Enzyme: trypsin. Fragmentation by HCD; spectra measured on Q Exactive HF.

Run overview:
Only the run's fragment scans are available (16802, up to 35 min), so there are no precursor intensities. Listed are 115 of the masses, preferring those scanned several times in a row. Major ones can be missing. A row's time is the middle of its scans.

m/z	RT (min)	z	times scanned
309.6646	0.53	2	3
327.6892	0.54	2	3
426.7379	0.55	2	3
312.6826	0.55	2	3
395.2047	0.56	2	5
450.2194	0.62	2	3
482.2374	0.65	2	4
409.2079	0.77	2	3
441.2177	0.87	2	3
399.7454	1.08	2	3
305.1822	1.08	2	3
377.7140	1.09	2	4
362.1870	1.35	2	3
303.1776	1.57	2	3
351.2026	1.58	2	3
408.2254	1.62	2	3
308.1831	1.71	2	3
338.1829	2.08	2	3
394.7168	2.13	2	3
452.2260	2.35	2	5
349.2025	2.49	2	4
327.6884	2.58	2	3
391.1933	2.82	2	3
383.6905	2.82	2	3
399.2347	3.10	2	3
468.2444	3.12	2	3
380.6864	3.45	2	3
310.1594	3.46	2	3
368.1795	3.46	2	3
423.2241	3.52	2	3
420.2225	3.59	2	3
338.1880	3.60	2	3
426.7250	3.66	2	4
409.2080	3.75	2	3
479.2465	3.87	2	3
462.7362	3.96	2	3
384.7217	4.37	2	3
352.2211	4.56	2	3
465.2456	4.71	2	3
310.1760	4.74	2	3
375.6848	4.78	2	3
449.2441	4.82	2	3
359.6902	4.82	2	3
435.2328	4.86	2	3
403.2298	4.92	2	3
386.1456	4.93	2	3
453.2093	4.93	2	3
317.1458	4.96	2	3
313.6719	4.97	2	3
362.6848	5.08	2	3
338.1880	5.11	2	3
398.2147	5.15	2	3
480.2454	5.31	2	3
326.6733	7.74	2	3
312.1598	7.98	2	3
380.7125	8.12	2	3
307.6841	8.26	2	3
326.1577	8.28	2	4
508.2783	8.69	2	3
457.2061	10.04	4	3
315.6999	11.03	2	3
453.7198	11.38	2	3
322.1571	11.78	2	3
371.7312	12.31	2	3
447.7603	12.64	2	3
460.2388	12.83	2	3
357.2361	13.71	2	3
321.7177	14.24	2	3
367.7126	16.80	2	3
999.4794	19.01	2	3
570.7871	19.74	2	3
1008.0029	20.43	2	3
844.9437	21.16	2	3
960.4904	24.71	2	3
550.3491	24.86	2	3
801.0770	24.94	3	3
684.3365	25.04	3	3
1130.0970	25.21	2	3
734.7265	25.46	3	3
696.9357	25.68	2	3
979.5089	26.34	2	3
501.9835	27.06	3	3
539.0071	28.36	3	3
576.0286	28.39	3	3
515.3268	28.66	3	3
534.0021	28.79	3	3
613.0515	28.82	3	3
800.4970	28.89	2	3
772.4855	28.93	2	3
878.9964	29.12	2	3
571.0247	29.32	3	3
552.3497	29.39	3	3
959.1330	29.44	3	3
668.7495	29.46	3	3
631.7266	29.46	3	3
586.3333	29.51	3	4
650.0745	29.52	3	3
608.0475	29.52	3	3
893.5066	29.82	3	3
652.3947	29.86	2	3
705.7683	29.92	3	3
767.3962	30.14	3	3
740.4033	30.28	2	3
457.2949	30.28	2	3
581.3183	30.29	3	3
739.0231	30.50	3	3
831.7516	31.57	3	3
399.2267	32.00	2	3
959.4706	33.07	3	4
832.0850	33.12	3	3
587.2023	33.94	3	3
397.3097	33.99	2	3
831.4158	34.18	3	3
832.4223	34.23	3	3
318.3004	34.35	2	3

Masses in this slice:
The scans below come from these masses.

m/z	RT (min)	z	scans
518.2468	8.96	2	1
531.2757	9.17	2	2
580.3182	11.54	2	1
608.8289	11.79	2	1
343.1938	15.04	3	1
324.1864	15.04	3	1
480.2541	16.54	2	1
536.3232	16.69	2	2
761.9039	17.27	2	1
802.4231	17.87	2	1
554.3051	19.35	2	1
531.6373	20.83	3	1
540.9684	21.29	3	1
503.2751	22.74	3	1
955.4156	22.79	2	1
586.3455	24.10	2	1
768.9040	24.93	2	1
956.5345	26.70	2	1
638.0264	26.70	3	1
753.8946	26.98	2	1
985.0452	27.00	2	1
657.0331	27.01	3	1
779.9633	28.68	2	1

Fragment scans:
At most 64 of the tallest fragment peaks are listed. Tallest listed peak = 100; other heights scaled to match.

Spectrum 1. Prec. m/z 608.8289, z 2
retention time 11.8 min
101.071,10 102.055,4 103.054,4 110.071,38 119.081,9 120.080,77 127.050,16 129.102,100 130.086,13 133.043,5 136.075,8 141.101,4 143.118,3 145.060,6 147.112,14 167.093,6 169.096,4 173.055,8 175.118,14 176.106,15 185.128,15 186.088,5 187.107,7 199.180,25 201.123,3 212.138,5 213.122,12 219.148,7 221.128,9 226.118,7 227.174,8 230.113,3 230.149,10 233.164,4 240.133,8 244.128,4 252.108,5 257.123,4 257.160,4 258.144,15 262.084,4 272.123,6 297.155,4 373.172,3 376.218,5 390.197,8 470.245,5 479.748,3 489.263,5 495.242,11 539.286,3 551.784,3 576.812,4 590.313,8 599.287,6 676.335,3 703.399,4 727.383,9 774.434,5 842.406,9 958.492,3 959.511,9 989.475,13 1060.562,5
Fragment assignments: 101.071 [imm(Q)]; 102.055 [imm(E)]; 129.102 [a1]; 130.086 [y1-NH3]; 147.112 [y1]; 230.149 [a2]; 240.133 [b2-H2O]; 257.123 [internal-GQA]; 258.144 [b2]; 297.155 [b3-H2O]; 373.172 [y3-NH3]; 390.197 [y3]; 489.263 [y4]; 590.313 [y5]; 703.399 [y6]; 774.434 [y7]; 959.511 [y9]; 1060.562 [y10]
Peptide: (cam)-VTGQALTVNEK [medium]

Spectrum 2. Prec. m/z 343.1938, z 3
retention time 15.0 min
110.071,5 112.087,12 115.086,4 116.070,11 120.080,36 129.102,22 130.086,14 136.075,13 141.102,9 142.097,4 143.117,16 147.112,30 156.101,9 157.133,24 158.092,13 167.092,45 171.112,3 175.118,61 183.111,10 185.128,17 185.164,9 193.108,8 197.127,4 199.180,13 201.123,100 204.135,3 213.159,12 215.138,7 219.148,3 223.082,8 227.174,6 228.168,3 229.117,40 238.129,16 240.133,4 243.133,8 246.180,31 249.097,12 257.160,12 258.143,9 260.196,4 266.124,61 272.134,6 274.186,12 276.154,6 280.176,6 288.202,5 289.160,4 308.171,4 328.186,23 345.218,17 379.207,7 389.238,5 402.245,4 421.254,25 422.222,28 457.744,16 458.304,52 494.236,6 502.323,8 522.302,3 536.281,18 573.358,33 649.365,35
Fragment assignments: 110.071 [imm(H)]; 112.087 [imm(R-NH3)]; 120.080 [imm(F)]; 157.133 [a2]; 158.092 [y1-NH3]; 175.118 [y1]; 185.128 [b2]; 257.160 [y2-NH3]; 274.186 [y2]; 379.207 [b3]; 421.254 [y3]; 422.222 [y6++]; 457.744 [y7++]; 494.236 [internal-AH(cam)ID]; 536.281 [y4]; 649.365 [y5]
Peptide: LAH(cam)IDFVR [fairly high]

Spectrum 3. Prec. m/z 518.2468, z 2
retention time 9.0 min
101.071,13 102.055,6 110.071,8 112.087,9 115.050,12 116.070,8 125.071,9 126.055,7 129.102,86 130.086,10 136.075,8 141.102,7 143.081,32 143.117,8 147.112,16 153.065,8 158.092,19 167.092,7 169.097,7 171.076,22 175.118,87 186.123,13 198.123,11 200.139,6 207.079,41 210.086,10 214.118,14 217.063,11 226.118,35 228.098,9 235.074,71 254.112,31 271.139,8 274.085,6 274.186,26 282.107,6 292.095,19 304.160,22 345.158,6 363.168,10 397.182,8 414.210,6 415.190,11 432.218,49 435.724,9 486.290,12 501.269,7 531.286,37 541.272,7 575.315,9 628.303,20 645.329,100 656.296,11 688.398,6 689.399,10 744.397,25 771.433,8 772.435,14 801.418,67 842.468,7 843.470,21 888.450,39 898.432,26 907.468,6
Fragment assignments: 101.071 [imm(Q)]; 102.055 [imm(E)]; 112.087 [imm(R-NH3)]; 158.092 [y1-NH3]; 171.076 [b2-CH4SO]; 175.118 [y1]; 186.123 [internal-VN-CO]; 207.079 [a2]; 214.118 [internal-VN]; 217.063 [b2-H2O]; 228.098 [b3-CH4SO]; 235.074 [b2]; 271.139 [internal-GVN]; 274.085 [b3-H2O]; 292.095 [b3]; 304.160 [y2]; 414.210 [y3-H2O]; 415.190 [y3-NH3]; 432.218 [y3]; 435.724 [y8-H2O++]; 531.286 [y4]; 628.303 [y5-NH3]; 645.329 [y5]; 744.397 [y6]; 801.418 [y7]; 888.450 [y8]
Peptide: M(ox)SGVNVQER [high]

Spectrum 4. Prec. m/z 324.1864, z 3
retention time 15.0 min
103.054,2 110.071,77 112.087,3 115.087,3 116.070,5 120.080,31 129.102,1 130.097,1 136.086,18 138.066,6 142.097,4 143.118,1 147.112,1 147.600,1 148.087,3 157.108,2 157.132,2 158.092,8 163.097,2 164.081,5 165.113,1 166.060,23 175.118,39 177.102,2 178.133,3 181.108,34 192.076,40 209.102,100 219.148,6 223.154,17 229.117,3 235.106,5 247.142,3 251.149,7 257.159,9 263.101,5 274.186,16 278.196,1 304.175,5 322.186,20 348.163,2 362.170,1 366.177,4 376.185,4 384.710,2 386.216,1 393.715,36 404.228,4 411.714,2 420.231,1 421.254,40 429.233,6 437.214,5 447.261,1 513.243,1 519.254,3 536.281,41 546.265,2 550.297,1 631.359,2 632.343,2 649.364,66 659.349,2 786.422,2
Against scan 2, this peptide measures about 57.02 Da lighter. Recurring here: that scan's y1, y2, y3, y4 and y5. Moved by the same mass, divided by the ion's charge: that scan's b3 to 322.186, y6++ to 393.715, y7++ to 429.233.
Fragment assignments: 110.071 [imm(H)]; 112.087 [imm(R-NH3)]; 120.080 [imm(F)]; 157.108 [y1-H2O]; 157.132 [a2]; 158.092 [y1-NH3]; 175.118 [y1]; 181.108 [internal-AH-CO]; 209.102 [internal-AH]; 219.148 [internal-FV-CO]; 223.154 [internal-HI-CO]; 229.117 [internal-ID]; 235.106 [internal-DF-CO]; 247.142 [internal-FV]; 251.149 [internal-HI]; 257.159 [y2-NH3]; 263.101 [internal-DF]; 274.186 [y2]; 304.175 [b3-H2O]; 322.186 [b3]; 362.170 [internal-DFV]; 366.177 [internal-HID]; 376.185 [internal-IDF]; 384.710 [y6-H2O++]; 393.715 [y6++]; 404.228 [y3-NH3]; 420.231 [y7-H2O++]; 421.254 [y3]; 429.233 [y7++]; 437.214 [internal-AHID]; 513.243 [internal-HIDF]; 519.254 [y4-NH3]; 536.281 [y4]; 550.297 [b5]; 631.359 [y5-H2O]; 632.343 [y5-NH3]; 649.364 [y5]; 786.422 [y6]
Peptide: LAHIDFVR [high]

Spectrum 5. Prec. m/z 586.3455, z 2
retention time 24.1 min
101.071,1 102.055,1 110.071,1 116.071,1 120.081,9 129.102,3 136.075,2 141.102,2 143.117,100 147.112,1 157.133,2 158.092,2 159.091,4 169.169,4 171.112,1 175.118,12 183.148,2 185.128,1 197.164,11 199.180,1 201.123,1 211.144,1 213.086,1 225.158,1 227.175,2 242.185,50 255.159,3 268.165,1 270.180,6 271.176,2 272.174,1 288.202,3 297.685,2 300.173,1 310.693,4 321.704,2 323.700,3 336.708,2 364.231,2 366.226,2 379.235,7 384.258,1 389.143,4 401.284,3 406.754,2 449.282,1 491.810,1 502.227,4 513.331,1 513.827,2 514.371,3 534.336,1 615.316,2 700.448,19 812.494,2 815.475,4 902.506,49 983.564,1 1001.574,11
Fragment assignments: 143.117 [a1]; 158.092 [y1-NH3]; 159.091 [imm(W)]; 171.112 [b1]; 175.118 [y1]; 199.180 [internal-LL-CO]; 227.175 [internal-LL]; 242.185 [a2]; 270.180 [b2]; 271.176 [y2-NH3]; 288.202 [y2]; 384.258 [y3-NH3]; 389.143 [internal-SDW]; 401.284 [y3]; 502.227 [internal-SDWL]; 514.371 [y4]; 700.448 [y5]; 815.475 [y6]; 902.506 [y7]; 983.564 [y8-H2O]; 1001.574 [y8]
Peptide: (cam)-LVSDWLLIR [fairly high]

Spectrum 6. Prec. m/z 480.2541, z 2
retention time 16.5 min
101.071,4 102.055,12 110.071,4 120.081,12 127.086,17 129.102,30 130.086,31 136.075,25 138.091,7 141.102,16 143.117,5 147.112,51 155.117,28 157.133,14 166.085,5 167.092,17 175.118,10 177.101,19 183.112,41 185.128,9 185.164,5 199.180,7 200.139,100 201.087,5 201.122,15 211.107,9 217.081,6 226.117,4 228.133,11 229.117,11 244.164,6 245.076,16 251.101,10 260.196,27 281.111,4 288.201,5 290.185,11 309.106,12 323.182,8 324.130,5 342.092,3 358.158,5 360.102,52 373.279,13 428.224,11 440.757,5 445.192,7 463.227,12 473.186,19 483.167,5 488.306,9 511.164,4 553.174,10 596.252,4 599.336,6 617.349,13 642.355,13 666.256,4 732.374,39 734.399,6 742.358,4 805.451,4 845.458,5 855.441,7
Fragment assignments: nothing assigned
Peptide: none found

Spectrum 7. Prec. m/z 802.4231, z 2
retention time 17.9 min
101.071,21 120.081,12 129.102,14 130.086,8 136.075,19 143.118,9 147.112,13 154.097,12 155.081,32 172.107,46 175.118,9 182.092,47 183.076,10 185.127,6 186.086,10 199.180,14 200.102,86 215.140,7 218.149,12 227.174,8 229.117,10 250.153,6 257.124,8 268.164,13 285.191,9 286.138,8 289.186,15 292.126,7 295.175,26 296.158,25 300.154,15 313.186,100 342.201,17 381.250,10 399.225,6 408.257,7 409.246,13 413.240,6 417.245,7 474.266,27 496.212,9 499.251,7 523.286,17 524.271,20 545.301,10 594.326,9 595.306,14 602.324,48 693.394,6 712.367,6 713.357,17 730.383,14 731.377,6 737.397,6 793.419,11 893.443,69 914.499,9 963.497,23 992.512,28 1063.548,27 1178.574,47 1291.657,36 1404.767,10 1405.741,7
Fragment assignments: 101.071 [a1]; 129.102 [y1-H2O]; 130.086 [y1-NH3]; 136.075 [imm(Y)]; 147.112 [y1]; 172.107 [a2]; 182.092 [b2-H2O]; 183.076 [b2-NH3]; 185.127 [internal-AI]; 186.086 [internal-QG]; 199.180 [internal-II-CO]; 200.102 [b2]; 218.149 [y2]; 227.174 [internal-II]; 229.117 [internal-ID]; 257.124 [internal-QGA]; 285.191 [a3]; 286.138 [internal-DAV]; 289.186 [y3]; 292.126 [internal-YQ]; 295.175 [b3-H2O]; 296.158 [b3-NH3]; 300.154 [internal-IDA]; 313.186 [b3]; 342.201 [internal-IID]; 399.225 [internal-IDAV]; 408.257 [b4-H2O]; 409.246 [b4-NH3]; 413.240 [internal-AIID]; 417.245 [y4]; 474.266 [y5]; 523.286 [b5-H2O]; 524.271 [b5-NH3]; 545.301 [y6]; 594.326 [b6-H2O]; 595.306 [b6-NH3]; 602.324 [y7]; 693.394 [b7-H2O]; 713.357 [y8-NH3]; 730.383 [y8]; 793.419 [parent-H2O++]; 893.443 [y9]; 992.512 [y10]; 1063.548 [y11]; 1178.574 [y12]; 1291.657 [y13]
Peptide: QAIIDAVYQGAGQAAK [high]

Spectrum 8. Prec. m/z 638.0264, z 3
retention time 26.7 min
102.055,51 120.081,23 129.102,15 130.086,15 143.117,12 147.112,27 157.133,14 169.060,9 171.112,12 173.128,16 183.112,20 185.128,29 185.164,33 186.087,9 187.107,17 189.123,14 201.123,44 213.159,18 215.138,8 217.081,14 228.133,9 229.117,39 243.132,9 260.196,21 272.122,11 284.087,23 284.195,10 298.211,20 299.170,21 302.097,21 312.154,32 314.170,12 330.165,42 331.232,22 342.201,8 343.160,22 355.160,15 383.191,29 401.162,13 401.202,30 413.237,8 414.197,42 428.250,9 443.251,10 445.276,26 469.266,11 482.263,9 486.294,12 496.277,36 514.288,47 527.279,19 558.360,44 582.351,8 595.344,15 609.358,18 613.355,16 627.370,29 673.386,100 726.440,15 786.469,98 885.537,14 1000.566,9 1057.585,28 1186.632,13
Fragment assignments: 102.055 [imm(E)]; 129.102 [y1-H2O]; 130.086 [y1-NH3]; 147.112 [y1]; 157.133 [internal-LA-CO]; 173.128 [a2]; 183.112 [b2-H2O]; 185.128 [internal-LA]; 185.164 [internal-LV-CO]; 186.087 [internal-NA]; 201.123 [b2]; 213.159 [internal-LV]; 215.138 [internal-EL-CO]; 217.081 [internal-SE]; 228.133 [internal-LN]; 229.117 [internal-VE]; 243.132 [internal-EL]; 260.196 [y2]; 272.122 [internal-GDV]; 284.087 [internal-EGD-H2O]; 284.195 [internal-ALV]; 298.211 [internal-LAL]; 299.170 [internal-LNA]; 302.097 [internal-EGD]; 312.154 [b3-H2O]; 314.170 [internal-ELA]; 330.165 [b3]; 331.232 [y3]; 342.201 [internal-LVE]; 343.160 [internal-DLN]; 401.162 [internal-VEGD]; 401.202 [internal-SELA]; 413.237 [internal-ALVE]; 414.197 [internal-DLNA]; 428.250 [y4-NH3]; 443.251 [b4]; 445.276 [y4]; 486.294 [a5]; 496.277 [b5-H2O]; 514.288 [b5]; 558.360 [y5]; 609.358 [b6-H2O]; 627.370 [b6]; 673.386 [y6]; 726.440 [b7]; 786.469 [y7]; 885.537 [y8]; 1000.566 [y9]; 1057.585 [y10]; 1186.632 [y11]
Peptide: LSELALVEGDVIDLNALK [high]

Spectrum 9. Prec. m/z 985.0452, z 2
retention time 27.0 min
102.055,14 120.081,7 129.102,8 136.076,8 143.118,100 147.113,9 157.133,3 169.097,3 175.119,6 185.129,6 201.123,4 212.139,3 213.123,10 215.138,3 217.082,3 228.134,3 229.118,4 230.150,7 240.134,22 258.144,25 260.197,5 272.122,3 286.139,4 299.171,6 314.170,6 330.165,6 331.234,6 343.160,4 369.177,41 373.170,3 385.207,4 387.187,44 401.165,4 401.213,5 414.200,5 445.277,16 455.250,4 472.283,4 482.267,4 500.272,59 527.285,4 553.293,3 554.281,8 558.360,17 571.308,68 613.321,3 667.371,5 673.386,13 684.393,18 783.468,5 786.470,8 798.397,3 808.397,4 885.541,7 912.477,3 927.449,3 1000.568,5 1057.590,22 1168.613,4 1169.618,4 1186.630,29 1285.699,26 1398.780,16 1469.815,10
Compared with scan 8, this peptide measures about 57.02 Da heavier. The peaks in common include scan 8's y4, y5, y6, y7, y8, y9, y10 and y11. Moved by the same mass: that scan's b2 to 258.144, b3 to 387.187, b4 to 500.272, b5 to 571.308, b6 to 684.393.
Fragment assignments: 102.055 [imm(E)]; 129.102 [y1-H2O]; 143.118 [a1]; 147.113 [y1]; 157.133 [internal-LA-CO]; 185.129 [internal-LA]; 201.123 [internal-VE-CO]; 217.082 [internal-SE]; 228.134 [internal-LN]; 229.118 [internal-VE]; 230.150 [a2]; 240.134 [b2-H2O]; 258.144 [b2]; 260.197 [y2]; 272.122 [internal-GDV]; 286.139 [internal-VEG]; 299.171 [internal-LNA]; 314.170 [internal-ELA]; 330.165 [internal-SEL]; 331.234 [y3]; 343.160 [internal-DLN]; 369.177 [b3-H2O]; 385.207 [internal-GDVI]; 387.187 [b3]; 401.165 [internal-VEGD]; 414.200 [internal-DLNA]; 445.277 [y4]; 500.272 [b4]; 553.293 [b5-H2O]; 558.360 [y5]; 571.308 [b5]; 673.386 [y6]; 684.393 [b6]; 783.468 [b7]; 786.470 [y7]; 885.541 [y8]; 1000.568 [y9]; 1057.590 [y10]; 1168.613 [y11-H2O]; 1169.618 [y11-H2O isotope]; 1186.630 [y11]; 1285.699 [y12]; 1398.780 [y13]; 1469.815 [y14]
Peptide: (cam)-LSELALVEGDVIDLNALK [medium]

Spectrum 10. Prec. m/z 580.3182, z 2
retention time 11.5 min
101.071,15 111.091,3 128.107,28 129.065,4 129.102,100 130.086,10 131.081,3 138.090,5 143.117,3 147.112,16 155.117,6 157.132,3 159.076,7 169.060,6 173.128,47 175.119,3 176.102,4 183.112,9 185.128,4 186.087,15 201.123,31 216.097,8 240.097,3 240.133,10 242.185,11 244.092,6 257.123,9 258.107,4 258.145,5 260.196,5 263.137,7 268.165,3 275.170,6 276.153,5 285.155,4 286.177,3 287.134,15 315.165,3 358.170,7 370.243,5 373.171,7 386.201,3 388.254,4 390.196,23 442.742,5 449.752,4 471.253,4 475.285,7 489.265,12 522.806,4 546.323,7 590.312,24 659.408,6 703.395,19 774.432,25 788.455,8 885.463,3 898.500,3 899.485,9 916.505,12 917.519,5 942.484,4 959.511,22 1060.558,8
Fragment assignments: 101.071 [imm(Q)]; 129.102 [y1-H2O]; 130.086 [y1-NH3]; 131.081 [internal-TG-CO]; 147.112 [y1]; 157.132 [internal-AL-CO]; 159.076 [internal-TG]; 173.128 [a2]; 183.112 [b2-H2O]; 185.128 [internal-AL]; 186.087 [internal-GQ]; 201.123 [b2]; 216.097 [internal-NE-CO]; 240.133 [b3-H2O]; 244.092 [internal-NE]; 257.123 [internal-GQA]; 258.145 [b3]; 268.165 [internal-ALT-H2O]; 276.153 [y2]; 286.177 [internal-ALT]; 287.134 [internal-TGQ]; 315.165 [internal-TVN]; 358.170 [internal-TGQA]; 373.171 [y3-NH3]; 386.201 [b4]; 390.196 [y3]; 442.742 [y8-H2O++]; 471.253 [y4-H2O]; 489.265 [y4]; 590.312 [y5]; 703.395 [y6]; 774.432 [y7]; 885.463 [y8-NH3]; 942.484 [y9-NH3]; 959.511 [y9]; 1060.558 [y10]
Peptide: VTGQALTVNEK [high]
Probable second peptide in the scan: LKQELASGALK (2+), giving 242.185 [b2]; 260.196 [y2]; 370.243 [b3]; 388.254 [y4]; 475.285 [y5]; 546.323 [y6]; 659.408 [y7]; 898.500 [b9]; 916.505 [y9]

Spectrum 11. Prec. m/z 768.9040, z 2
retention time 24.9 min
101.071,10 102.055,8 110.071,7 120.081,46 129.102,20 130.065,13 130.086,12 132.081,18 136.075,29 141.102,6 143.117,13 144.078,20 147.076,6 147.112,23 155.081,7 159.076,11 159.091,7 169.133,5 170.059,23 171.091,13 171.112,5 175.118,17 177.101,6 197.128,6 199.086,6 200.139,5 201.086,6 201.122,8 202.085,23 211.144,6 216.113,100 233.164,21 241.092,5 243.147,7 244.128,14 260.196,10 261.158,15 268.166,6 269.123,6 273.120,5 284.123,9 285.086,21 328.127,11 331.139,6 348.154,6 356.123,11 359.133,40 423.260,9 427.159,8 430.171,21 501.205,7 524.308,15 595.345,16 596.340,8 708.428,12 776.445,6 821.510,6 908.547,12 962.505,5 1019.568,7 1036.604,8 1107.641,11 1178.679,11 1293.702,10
Fragment assignments: 101.071 [imm(Q)]; 129.102 [y1-H2O]; 130.086 [y1-NH3]; 136.075 [imm(Y)]; 147.112 [y1]; 159.091 [imm(W)]; 201.122 [internal-SL]; 216.113 [a1]; 260.196 [y2]; 331.139 [a2]; 359.133 [b2]; 423.260 [y3]; 430.171 [b3]; 501.205 [b4]; 524.308 [y4]; 595.345 [y5]; 708.428 [y6]; 821.510 [y7]; 908.547 [y8]; 1019.568 [y9-NH3]; 1036.604 [y9]; 1107.641 [y10]; 1178.679 [y11]; 1293.702 [y12]
Peptide: (cam)-WDAAQSLLATYIK [fairly high]

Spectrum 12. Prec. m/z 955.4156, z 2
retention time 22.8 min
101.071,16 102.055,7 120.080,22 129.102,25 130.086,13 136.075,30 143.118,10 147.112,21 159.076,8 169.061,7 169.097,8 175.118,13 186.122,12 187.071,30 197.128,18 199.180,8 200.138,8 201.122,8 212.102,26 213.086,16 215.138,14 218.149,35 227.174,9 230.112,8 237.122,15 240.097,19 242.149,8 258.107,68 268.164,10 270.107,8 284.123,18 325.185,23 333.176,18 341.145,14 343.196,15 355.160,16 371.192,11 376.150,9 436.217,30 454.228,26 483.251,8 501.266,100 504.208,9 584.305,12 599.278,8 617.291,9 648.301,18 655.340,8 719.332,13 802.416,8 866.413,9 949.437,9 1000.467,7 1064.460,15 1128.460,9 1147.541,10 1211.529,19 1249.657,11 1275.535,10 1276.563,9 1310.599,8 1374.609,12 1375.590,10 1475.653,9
Fragment assignments: 102.055 [a1]; 120.080 [imm(F)]; 129.102 [y1-H2O]; 130.086 [y1-NH3]; 136.075 [imm(Y)]; 147.112 [y1]; 159.076 [a2]; 169.061 [b2-H2O]; 169.097 [internal-PA]; 187.071 [b2]; 197.128 [internal-LT-H2O]; 200.138 [y2-H2O]; 201.122 [y2-NH3]; 215.138 [internal-LT]; 218.149 [y2]; 230.112 [a3]; 240.097 [b3-H2O]; 242.149 [internal-GAL]; 258.107 [b3]; 284.123 [internal-PAD]; 333.176 [y3]; 343.196 [a4]; 355.160 [internal-PADA]; 371.192 [b4]; 454.228 [b5-H2O]; 483.251 [y5-H2O]; 501.266 [y5]; 584.305 [y6-CH4SO]; 617.291 [b6-H2O]; 648.301 [y6]; 655.340 [y7-CH4SO]; 719.332 [y7]; 866.413 [y8]; 949.437 [y9-CH4SO]; 1128.460 [y10]; 1211.529 [y11-CH4SO]; 1275.535 [y11]; 1475.653 [y13-CH4SO]
Peptide: EGALTYFDM(ox)FAM(ox)PADAK [high]

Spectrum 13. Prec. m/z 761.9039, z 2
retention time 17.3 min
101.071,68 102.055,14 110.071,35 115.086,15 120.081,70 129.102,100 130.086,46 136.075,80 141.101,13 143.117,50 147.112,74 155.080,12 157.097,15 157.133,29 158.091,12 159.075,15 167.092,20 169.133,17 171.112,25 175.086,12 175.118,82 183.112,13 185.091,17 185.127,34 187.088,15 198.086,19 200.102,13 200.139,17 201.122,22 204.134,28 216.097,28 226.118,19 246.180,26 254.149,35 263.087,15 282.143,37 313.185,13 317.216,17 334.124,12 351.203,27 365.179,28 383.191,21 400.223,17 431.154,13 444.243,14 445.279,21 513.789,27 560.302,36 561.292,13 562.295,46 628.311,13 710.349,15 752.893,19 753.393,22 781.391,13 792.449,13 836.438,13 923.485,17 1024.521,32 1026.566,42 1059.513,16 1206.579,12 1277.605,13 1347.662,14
Fragment assignments: 101.071 [imm(Q)]; 110.071 [imm(H)]; 120.081 [imm(F)]; 129.102 [y1-H2O]; 130.086 [y1-NH3]; 147.112 [y1]; 155.080 [a2]; 246.180 [y2]; 254.149 [a3]; 282.143 [b3]; 317.216 [y3]; 365.179 [b4-H2O]; 383.191 [b4]; 513.789 [y9++]; 562.295 [y10-NH3++]; 752.893 [parent-H2O++]; 753.393 [parent-NH3++]; 792.449 [y7]; 1026.566 [y9]; 1059.513 [b10]; 1206.579 [b11]; 1277.605 [b12]
Peptide: (pyro)-QAVTNPHNTLFAVK [high]

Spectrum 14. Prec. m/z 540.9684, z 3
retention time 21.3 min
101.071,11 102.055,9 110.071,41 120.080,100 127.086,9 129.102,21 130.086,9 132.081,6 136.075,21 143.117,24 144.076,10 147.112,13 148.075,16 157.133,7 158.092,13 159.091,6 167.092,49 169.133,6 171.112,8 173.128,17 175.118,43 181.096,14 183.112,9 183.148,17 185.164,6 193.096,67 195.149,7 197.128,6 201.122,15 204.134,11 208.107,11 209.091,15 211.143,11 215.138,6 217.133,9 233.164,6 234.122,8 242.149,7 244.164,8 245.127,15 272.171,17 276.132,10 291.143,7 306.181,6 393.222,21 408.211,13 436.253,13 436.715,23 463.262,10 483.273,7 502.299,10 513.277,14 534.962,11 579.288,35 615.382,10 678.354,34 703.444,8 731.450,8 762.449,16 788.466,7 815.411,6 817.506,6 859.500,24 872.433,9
Fragment assignments: nothing assigned
Peptide: unidentified

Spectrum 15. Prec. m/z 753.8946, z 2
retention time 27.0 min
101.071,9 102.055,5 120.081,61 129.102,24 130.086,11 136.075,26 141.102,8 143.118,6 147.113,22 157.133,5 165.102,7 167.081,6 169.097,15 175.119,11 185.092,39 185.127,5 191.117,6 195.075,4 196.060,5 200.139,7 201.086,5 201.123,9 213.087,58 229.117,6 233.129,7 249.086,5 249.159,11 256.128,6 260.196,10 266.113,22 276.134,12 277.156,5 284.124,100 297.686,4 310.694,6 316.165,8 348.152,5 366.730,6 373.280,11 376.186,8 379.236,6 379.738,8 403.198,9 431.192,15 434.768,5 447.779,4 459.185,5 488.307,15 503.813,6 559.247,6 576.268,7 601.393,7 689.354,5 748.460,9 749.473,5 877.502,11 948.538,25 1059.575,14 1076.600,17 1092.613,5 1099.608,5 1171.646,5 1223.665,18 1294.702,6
Fragment assignments: 101.071 [imm(Q)]; 102.055 [imm(E)]; 120.081 [imm(F)]; 129.102 [y1-H2O]; 130.086 [y1-NH3]; 141.102 [internal-PA-CO]; 147.113 [y1]; 169.097 [internal-PA]; 185.092 [a2]; 195.075 [b2-H2O]; 201.086 [internal-AE]; 201.123 [internal-ID-CO]; 213.087 [b2]; 229.117 [internal-ID]; 256.128 [a3]; 260.196 [y2]; 266.113 [b3-H2O]; 276.134 [internal-FQ]; 284.124 [b3]; 316.165 [internal-PAF]; 348.152 [internal-AEF]; 373.280 [y3]; 376.186 [internal-FID]; 403.198 [a4]; 431.192 [b4]; 488.307 [y4]; 559.247 [b5]; 601.393 [y5]; 748.460 [y6]; 877.502 [y7]; 948.538 [y8]; 1059.575 [y9-NH3]; 1076.600 [y9]; 1223.665 [y10]; 1294.702 [y11]
Peptide: DPAFQAEFIDLLK [high]

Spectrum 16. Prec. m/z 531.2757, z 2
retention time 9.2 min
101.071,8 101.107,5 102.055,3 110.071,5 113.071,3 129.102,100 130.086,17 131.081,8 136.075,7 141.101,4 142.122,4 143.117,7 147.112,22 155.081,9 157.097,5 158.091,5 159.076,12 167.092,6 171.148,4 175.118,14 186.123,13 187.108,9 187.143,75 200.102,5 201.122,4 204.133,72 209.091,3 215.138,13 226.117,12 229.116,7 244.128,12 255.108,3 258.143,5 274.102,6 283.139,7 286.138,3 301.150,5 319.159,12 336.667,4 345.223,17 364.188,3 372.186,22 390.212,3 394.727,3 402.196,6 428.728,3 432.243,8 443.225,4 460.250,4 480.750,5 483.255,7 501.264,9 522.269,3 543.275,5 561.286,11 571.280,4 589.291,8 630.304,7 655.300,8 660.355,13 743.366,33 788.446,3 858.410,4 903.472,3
Fragment assignments: 101.107 [imm(K)]; 102.055 [imm(E)]; 129.102 [y1-H2O]; 130.086 [y1-NH3]; 131.081 [a2]; 147.112 [y1]; 159.076 [b2]; 186.123 [y2-H2O]; 187.108 [y2-NH3]; 204.133 [y2]; 274.102 [b3]; 286.138 [internal-LDG]; 301.150 [y3-H2O]; 319.159 [y3]; 394.727 [y7++]; 402.196 [b4]; 432.243 [y4]; 480.750 [y9++]; 483.255 [b5-H2O]; 501.264 [b5]; 522.269 [parent-H2O++]; 543.275 [y5-H2O]; 561.286 [y5]; 630.304 [b6]; 660.355 [y6]; 788.446 [y7]; 858.410 [b8]; 903.472 [y8]
Peptide: TGDKVELDGK [high]

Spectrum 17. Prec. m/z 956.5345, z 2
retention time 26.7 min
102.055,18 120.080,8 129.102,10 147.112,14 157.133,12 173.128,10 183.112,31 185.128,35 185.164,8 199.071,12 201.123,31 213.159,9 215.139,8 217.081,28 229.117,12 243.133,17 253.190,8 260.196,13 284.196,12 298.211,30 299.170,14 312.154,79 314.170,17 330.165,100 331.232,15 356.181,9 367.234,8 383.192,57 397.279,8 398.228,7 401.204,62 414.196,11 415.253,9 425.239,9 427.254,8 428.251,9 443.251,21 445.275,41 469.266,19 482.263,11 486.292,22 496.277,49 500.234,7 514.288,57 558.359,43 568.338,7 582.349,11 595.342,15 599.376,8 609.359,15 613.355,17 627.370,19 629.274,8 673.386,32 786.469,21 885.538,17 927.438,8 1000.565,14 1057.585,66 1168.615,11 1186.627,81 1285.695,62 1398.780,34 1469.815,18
Same neutral mass as scan 8, at another charge and at about the same time. Shared peaks include that scan's y4, y5, y6, y7, y8, y9, y10 and y11.
Fragment assignments: 102.055 [imm(E)]; 129.102 [y1-H2O]; 147.112 [y1]; 157.133 [internal-LA-CO]; 173.128 [a2]; 183.112 [b2-H2O]; 185.128 [internal-LA]; 185.164 [internal-LV-CO]; 199.071 [internal-SE-H2O]; 201.123 [b2]; 213.159 [internal-LV]; 215.139 [internal-EL-CO]; 217.081 [internal-SE]; 229.117 [internal-VE]; 243.133 [internal-EL]; 260.196 [y2]; 284.196 [internal-ALV]; 298.211 [internal-LAL]; 299.170 [internal-LNA]; 312.154 [b3-H2O]; 314.170 [internal-ELA]; 330.165 [b3]; 331.232 [y3]; 397.279 [internal-LALV]; 401.204 [internal-SELA]; 414.196 [internal-DLNA]; 415.253 [a4]; 425.239 [b4-H2O]; 427.254 [internal-ELAL]; 428.251 [y4-NH3]; 443.251 [b4]; 445.275 [y4]; 486.292 [a5]; 496.277 [b5-H2O]; 514.288 [b5]; 558.359 [y5]; 599.376 [a6]; 609.359 [b6-H2O]; 627.370 [b6]; 673.386 [y6]; 786.469 [y7]; 885.538 [y8]; 1000.565 [y9]; 1057.585 [y10]; 1168.615 [y11-H2O]; 1186.627 [y11]; 1285.695 [y12]; 1398.780 [y13]; 1469.815 [y14]
Peptide: LSELALVEGDVIDLNALK [high]

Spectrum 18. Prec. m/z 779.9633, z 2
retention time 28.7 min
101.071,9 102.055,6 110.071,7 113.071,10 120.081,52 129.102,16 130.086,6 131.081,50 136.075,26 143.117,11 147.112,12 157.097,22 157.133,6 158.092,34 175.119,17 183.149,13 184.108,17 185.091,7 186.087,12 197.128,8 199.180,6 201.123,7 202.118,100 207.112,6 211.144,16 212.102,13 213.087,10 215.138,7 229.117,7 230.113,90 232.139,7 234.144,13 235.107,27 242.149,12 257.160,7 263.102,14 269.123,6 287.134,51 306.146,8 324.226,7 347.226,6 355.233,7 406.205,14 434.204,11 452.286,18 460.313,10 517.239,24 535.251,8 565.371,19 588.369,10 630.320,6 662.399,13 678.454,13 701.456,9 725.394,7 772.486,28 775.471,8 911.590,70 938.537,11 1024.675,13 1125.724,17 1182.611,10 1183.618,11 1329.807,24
Fragment assignments: 101.071 [imm(Q)]; 120.081 [imm(F)]; 129.102 [y1-H2O]; 130.086 [y1-NH3]; 131.081 [a1]; 147.112 [y1]; 183.149 [internal-LP-CO]; 197.128 [internal-TL-H2O]; 201.123 [internal-LS]; 202.118 [a2]; 211.144 [internal-LP]; 212.102 [b2-H2O]; 215.138 [internal-TL]; 230.113 [b2]; 234.144 [y2]; 242.149 [internal-LQ]; 269.123 [b3-H2O]; 287.134 [b3]; 306.146 [internal-GFT]; 324.226 [internal-LPL]; 347.226 [y3]; 355.233 [internal-LLQ]; 406.205 [a4]; 434.204 [b4]; 452.286 [internal-PLLQ]; 460.313 [y4]; 517.239 [b5-H2O]; 535.251 [b5]; 565.371 [internal-PLLQL]; 588.369 [y5]; 630.320 [b6-H2O]; 678.454 [internal-PLLQLL]; 701.456 [y6]; 911.590 [y8]; 1024.675 [y9]; 1125.724 [y10]; 1329.807 [y12]
Peptide: (cam)-TAGFTLPLLQLLSK [low]

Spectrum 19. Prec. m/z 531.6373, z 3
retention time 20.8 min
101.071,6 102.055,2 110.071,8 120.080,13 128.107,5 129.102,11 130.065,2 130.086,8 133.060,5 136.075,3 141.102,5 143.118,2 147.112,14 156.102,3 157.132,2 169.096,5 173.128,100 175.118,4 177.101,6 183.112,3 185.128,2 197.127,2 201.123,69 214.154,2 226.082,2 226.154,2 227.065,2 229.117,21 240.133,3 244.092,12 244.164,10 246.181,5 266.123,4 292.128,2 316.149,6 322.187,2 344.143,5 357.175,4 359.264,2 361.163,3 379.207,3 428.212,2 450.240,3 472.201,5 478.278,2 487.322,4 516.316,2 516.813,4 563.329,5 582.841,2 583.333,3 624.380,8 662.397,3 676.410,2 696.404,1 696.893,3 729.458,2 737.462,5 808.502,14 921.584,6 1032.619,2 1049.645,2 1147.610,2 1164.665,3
Fragment assignments: 101.071 [imm(Q)]; 110.071 [imm(H)]; 129.102 [y1-H2O]; 130.086 [y1-NH3]; 147.112 [y1]; 157.132 [internal-IA-CO]; 173.128 [a2]; 183.112 [b2-H2O]; 185.128 [internal-IA]; 201.123 [b2]; 229.117 [internal-LD]; 244.092 [internal-DQ]; 244.164 [y4++]; 246.181 [y2]; 266.123 [internal-HQ]; 316.149 [b3]; 322.187 [internal-ALH]; 344.143 [internal-DID]; 357.175 [internal-IDQ]; 359.264 [y3]; 379.207 [internal-LHQ]; 428.212 [internal-DQIA]; 450.240 [internal-ALHQ]; 472.201 [internal-DIDQ]; 478.278 [internal-HQLV]; 487.322 [y4]; 516.813 [y9-NH3++]; 582.841 [y10++]; 624.380 [y5]; 696.893 [y12++]; 737.462 [y6]; 808.502 [y7]; 921.584 [y8]; 1032.619 [y9-NH3]; 1049.645 [y9]; 1164.665 [y10]
Peptide: SLDIDQIALHQLVK [high]

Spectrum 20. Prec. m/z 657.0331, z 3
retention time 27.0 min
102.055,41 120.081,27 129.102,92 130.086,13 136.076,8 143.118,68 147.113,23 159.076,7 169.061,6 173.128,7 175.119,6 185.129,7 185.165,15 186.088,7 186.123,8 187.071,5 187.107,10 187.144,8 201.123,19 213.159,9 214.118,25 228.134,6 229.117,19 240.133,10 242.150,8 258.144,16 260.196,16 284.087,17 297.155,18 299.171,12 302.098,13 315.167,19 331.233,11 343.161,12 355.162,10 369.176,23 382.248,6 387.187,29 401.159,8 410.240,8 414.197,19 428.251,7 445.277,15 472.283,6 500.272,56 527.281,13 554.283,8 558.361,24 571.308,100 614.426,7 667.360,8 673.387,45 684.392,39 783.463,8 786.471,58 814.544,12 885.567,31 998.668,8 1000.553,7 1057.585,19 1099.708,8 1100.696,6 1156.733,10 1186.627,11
Compared with scan 8, this peptide measures about 57.02 Da heavier. Recurring here: that scan's y2, y3, y4, y5, y6, y7, y10 and y11. Moved by the same mass: that scan's b2 to 258.144, b3 to 387.187, b4 to 500.272, b5 to 571.308, b6 to 684.392.
Fragment assignments: 102.055 [imm(E)]; 129.102 [y1-H2O]; 130.086 [y1-NH3]; 143.118 [a1]; 147.113 [y1]; 159.076 [internal-EG-CO]; 169.061 [internal-EG-H2O]; 185.129 [internal-LA]; 185.165 [internal-LV-CO]; 186.088 [internal-NA]; 187.071 [internal-EG]; 201.123 [internal-VE-CO]; 213.159 [internal-LV]; 228.134 [internal-LN]; 229.117 [internal-VE]; 240.133 [b2-H2O]; 258.144 [b2]; 260.196 [y2]; 284.087 [internal-EGD-H2O]; 299.171 [internal-LNA]; 302.098 [internal-EGD]; 331.233 [y3]; 343.161 [internal-DLN]; 369.176 [b3-H2O]; 387.187 [b3]; 414.197 [internal-DLNA]; 428.251 [y4-NH3]; 445.277 [y4]; 500.272 [b4]; 558.361 [y5]; 571.308 [b5]; 673.387 [y6]; 684.392 [b6]; 783.463 [b7]; 786.471 [y7]; 1057.585 [y10]; 1186.627 [y11]
Peptide: (cam)-LSELALVEGDVIDLNALK [medium]

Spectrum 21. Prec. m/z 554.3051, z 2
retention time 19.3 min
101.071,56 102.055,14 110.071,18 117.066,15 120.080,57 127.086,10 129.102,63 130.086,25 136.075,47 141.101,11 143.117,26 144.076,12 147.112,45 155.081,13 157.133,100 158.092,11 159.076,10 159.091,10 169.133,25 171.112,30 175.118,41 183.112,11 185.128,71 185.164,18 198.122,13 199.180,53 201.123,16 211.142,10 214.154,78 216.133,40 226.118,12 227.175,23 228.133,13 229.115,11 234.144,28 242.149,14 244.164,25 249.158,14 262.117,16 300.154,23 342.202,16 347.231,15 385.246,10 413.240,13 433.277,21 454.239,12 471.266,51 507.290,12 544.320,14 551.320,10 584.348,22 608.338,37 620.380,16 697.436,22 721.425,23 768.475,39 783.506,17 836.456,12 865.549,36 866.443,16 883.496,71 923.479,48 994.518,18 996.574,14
Fragment assignments: 120.080 [imm(F)]; 129.102 [y1-H2O]; 130.086 [y1-NH3]; 147.112 [y1]; 157.133 [a2]; 185.128 [b2]; 216.133 [y2-H2O]; 228.133 [internal-LGG]; 234.144 [y2]; 244.164 [a3]; 262.117 [internal-GGF]; 347.231 [y3]; 551.320 [y5]; 608.338 [y6]; 721.425 [y7]; 836.456 [y8]; 923.479 [y9]; 994.518 [y10]
Peptide: LASDLGGFLSK [high]

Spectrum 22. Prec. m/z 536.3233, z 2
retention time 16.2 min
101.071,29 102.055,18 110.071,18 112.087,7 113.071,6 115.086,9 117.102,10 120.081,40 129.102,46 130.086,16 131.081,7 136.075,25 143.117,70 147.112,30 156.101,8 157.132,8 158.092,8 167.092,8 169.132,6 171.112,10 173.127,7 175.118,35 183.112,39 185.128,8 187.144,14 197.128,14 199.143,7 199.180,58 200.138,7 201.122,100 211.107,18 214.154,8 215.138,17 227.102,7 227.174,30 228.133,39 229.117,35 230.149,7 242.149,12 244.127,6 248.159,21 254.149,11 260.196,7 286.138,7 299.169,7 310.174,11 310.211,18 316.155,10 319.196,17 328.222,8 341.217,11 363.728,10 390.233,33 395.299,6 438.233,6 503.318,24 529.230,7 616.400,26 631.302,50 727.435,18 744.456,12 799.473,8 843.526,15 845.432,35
Fragment assignments: 101.071 [imm(Q)]; 102.055 [a1]; 129.102 [y1-H2O]; 130.086 [y1-NH3]; 147.112 [y1]; 201.122 [a2]; 211.107 [b2-H2O]; 229.117 [b2]; 230.149 [y2-H2O]; 244.127 [internal-AAT]; 248.159 [y2]; 310.174 [b3-H2O]; 319.196 [y3]; 341.217 [internal-VQL]; 363.728 [y7-H2O++]; 390.233 [y4]; 438.233 [b4-H2O]; 503.318 [y5]; 616.400 [y6]; 727.435 [y7-NH3]; 744.456 [y7]; 843.526 [y8]
Peptide: EVVQLIAATK [high]

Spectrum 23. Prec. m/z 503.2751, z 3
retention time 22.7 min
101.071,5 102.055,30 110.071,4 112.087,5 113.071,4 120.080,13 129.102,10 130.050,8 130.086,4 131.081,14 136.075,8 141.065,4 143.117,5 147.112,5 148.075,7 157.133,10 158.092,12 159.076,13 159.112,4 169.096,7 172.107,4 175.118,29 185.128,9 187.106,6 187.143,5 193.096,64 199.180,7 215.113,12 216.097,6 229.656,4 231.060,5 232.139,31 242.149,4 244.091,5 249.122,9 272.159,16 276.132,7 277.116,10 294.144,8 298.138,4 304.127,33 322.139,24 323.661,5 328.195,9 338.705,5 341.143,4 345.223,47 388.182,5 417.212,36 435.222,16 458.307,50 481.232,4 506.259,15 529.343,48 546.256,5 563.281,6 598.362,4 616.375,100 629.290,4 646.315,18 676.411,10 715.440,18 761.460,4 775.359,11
Fragment assignments: 102.055 [imm(E)]; 112.087 [imm(R-NH3)]; 131.081 [internal-GT-CO]; 136.075 [imm(Y)]; 141.065 [internal-GT-H2O]; 157.133 [internal-LA-CO]; 158.092 [y1-NH3]; 159.076 [internal-GT]; 159.112 [internal-VS-CO]; 169.096 [internal-VS-H2O]; 175.118 [y1]; 185.128 [internal-LA]; 187.106 [internal-VS]; 193.096 [a1]; 215.113 [y2-NH3]; 229.656 [y4++]; 232.139 [y2]; 242.149 [internal-LAG]; 272.159 [internal-SAL]; 294.144 [a2]; 304.127 [b2-H2O]; 322.139 [b2]; 328.195 [y3-NH3]; 345.223 [y3]; 417.212 [b3-H2O]; 435.222 [b3]; 458.307 [y4]; 506.259 [b4]; 529.343 [y5]; 563.281 [b5]; 598.362 [y6-H2O]; 616.375 [y6]; 646.315 [b6-H2O]; 715.440 [y7]; 775.359 [b7-H2O]
Peptide: (cam)-YTLAGTEVSALLGR [medium]

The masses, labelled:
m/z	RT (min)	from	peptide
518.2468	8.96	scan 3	M(ox)SGVNVQER
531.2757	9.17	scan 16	TGDKVELDGK
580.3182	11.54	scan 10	VTGQALTVNEK
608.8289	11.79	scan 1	(cam)-VTGQALTVNEK (uncertain)
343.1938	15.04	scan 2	LAH(cam)IDFVR
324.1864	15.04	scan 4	LAHIDFVR
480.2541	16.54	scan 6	unknown
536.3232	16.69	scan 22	EVVQLIAATK
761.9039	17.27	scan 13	(pyro)-QAVTNPHNTLFAVK
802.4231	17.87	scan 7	QAIIDAVYQGAGQAAK
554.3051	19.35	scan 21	LASDLGGFLSK
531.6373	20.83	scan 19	SLDIDQIALHQLVK
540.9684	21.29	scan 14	unknown
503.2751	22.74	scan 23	(cam)-YTLAGTEVSALLGR (uncertain)
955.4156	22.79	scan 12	EGALTYFDM(ox)FAM(ox)PADAK
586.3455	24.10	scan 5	(cam)-LVSDWLLIR
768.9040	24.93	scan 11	(cam)-WDAAQSLLATYIK
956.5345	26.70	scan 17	LSELALVEGDVIDLNALK
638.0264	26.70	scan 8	LSELALVEGDVIDLNALK
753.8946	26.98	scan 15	DPAFQAEFIDLLK
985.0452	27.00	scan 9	(cam)-LSELALVEGDVIDLNALK (uncertain)
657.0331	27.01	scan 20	(cam)-LSELALVEGDVIDLNALK (uncertain)
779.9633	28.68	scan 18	(cam)-TAGFTLPLLQLLSK (uncertain)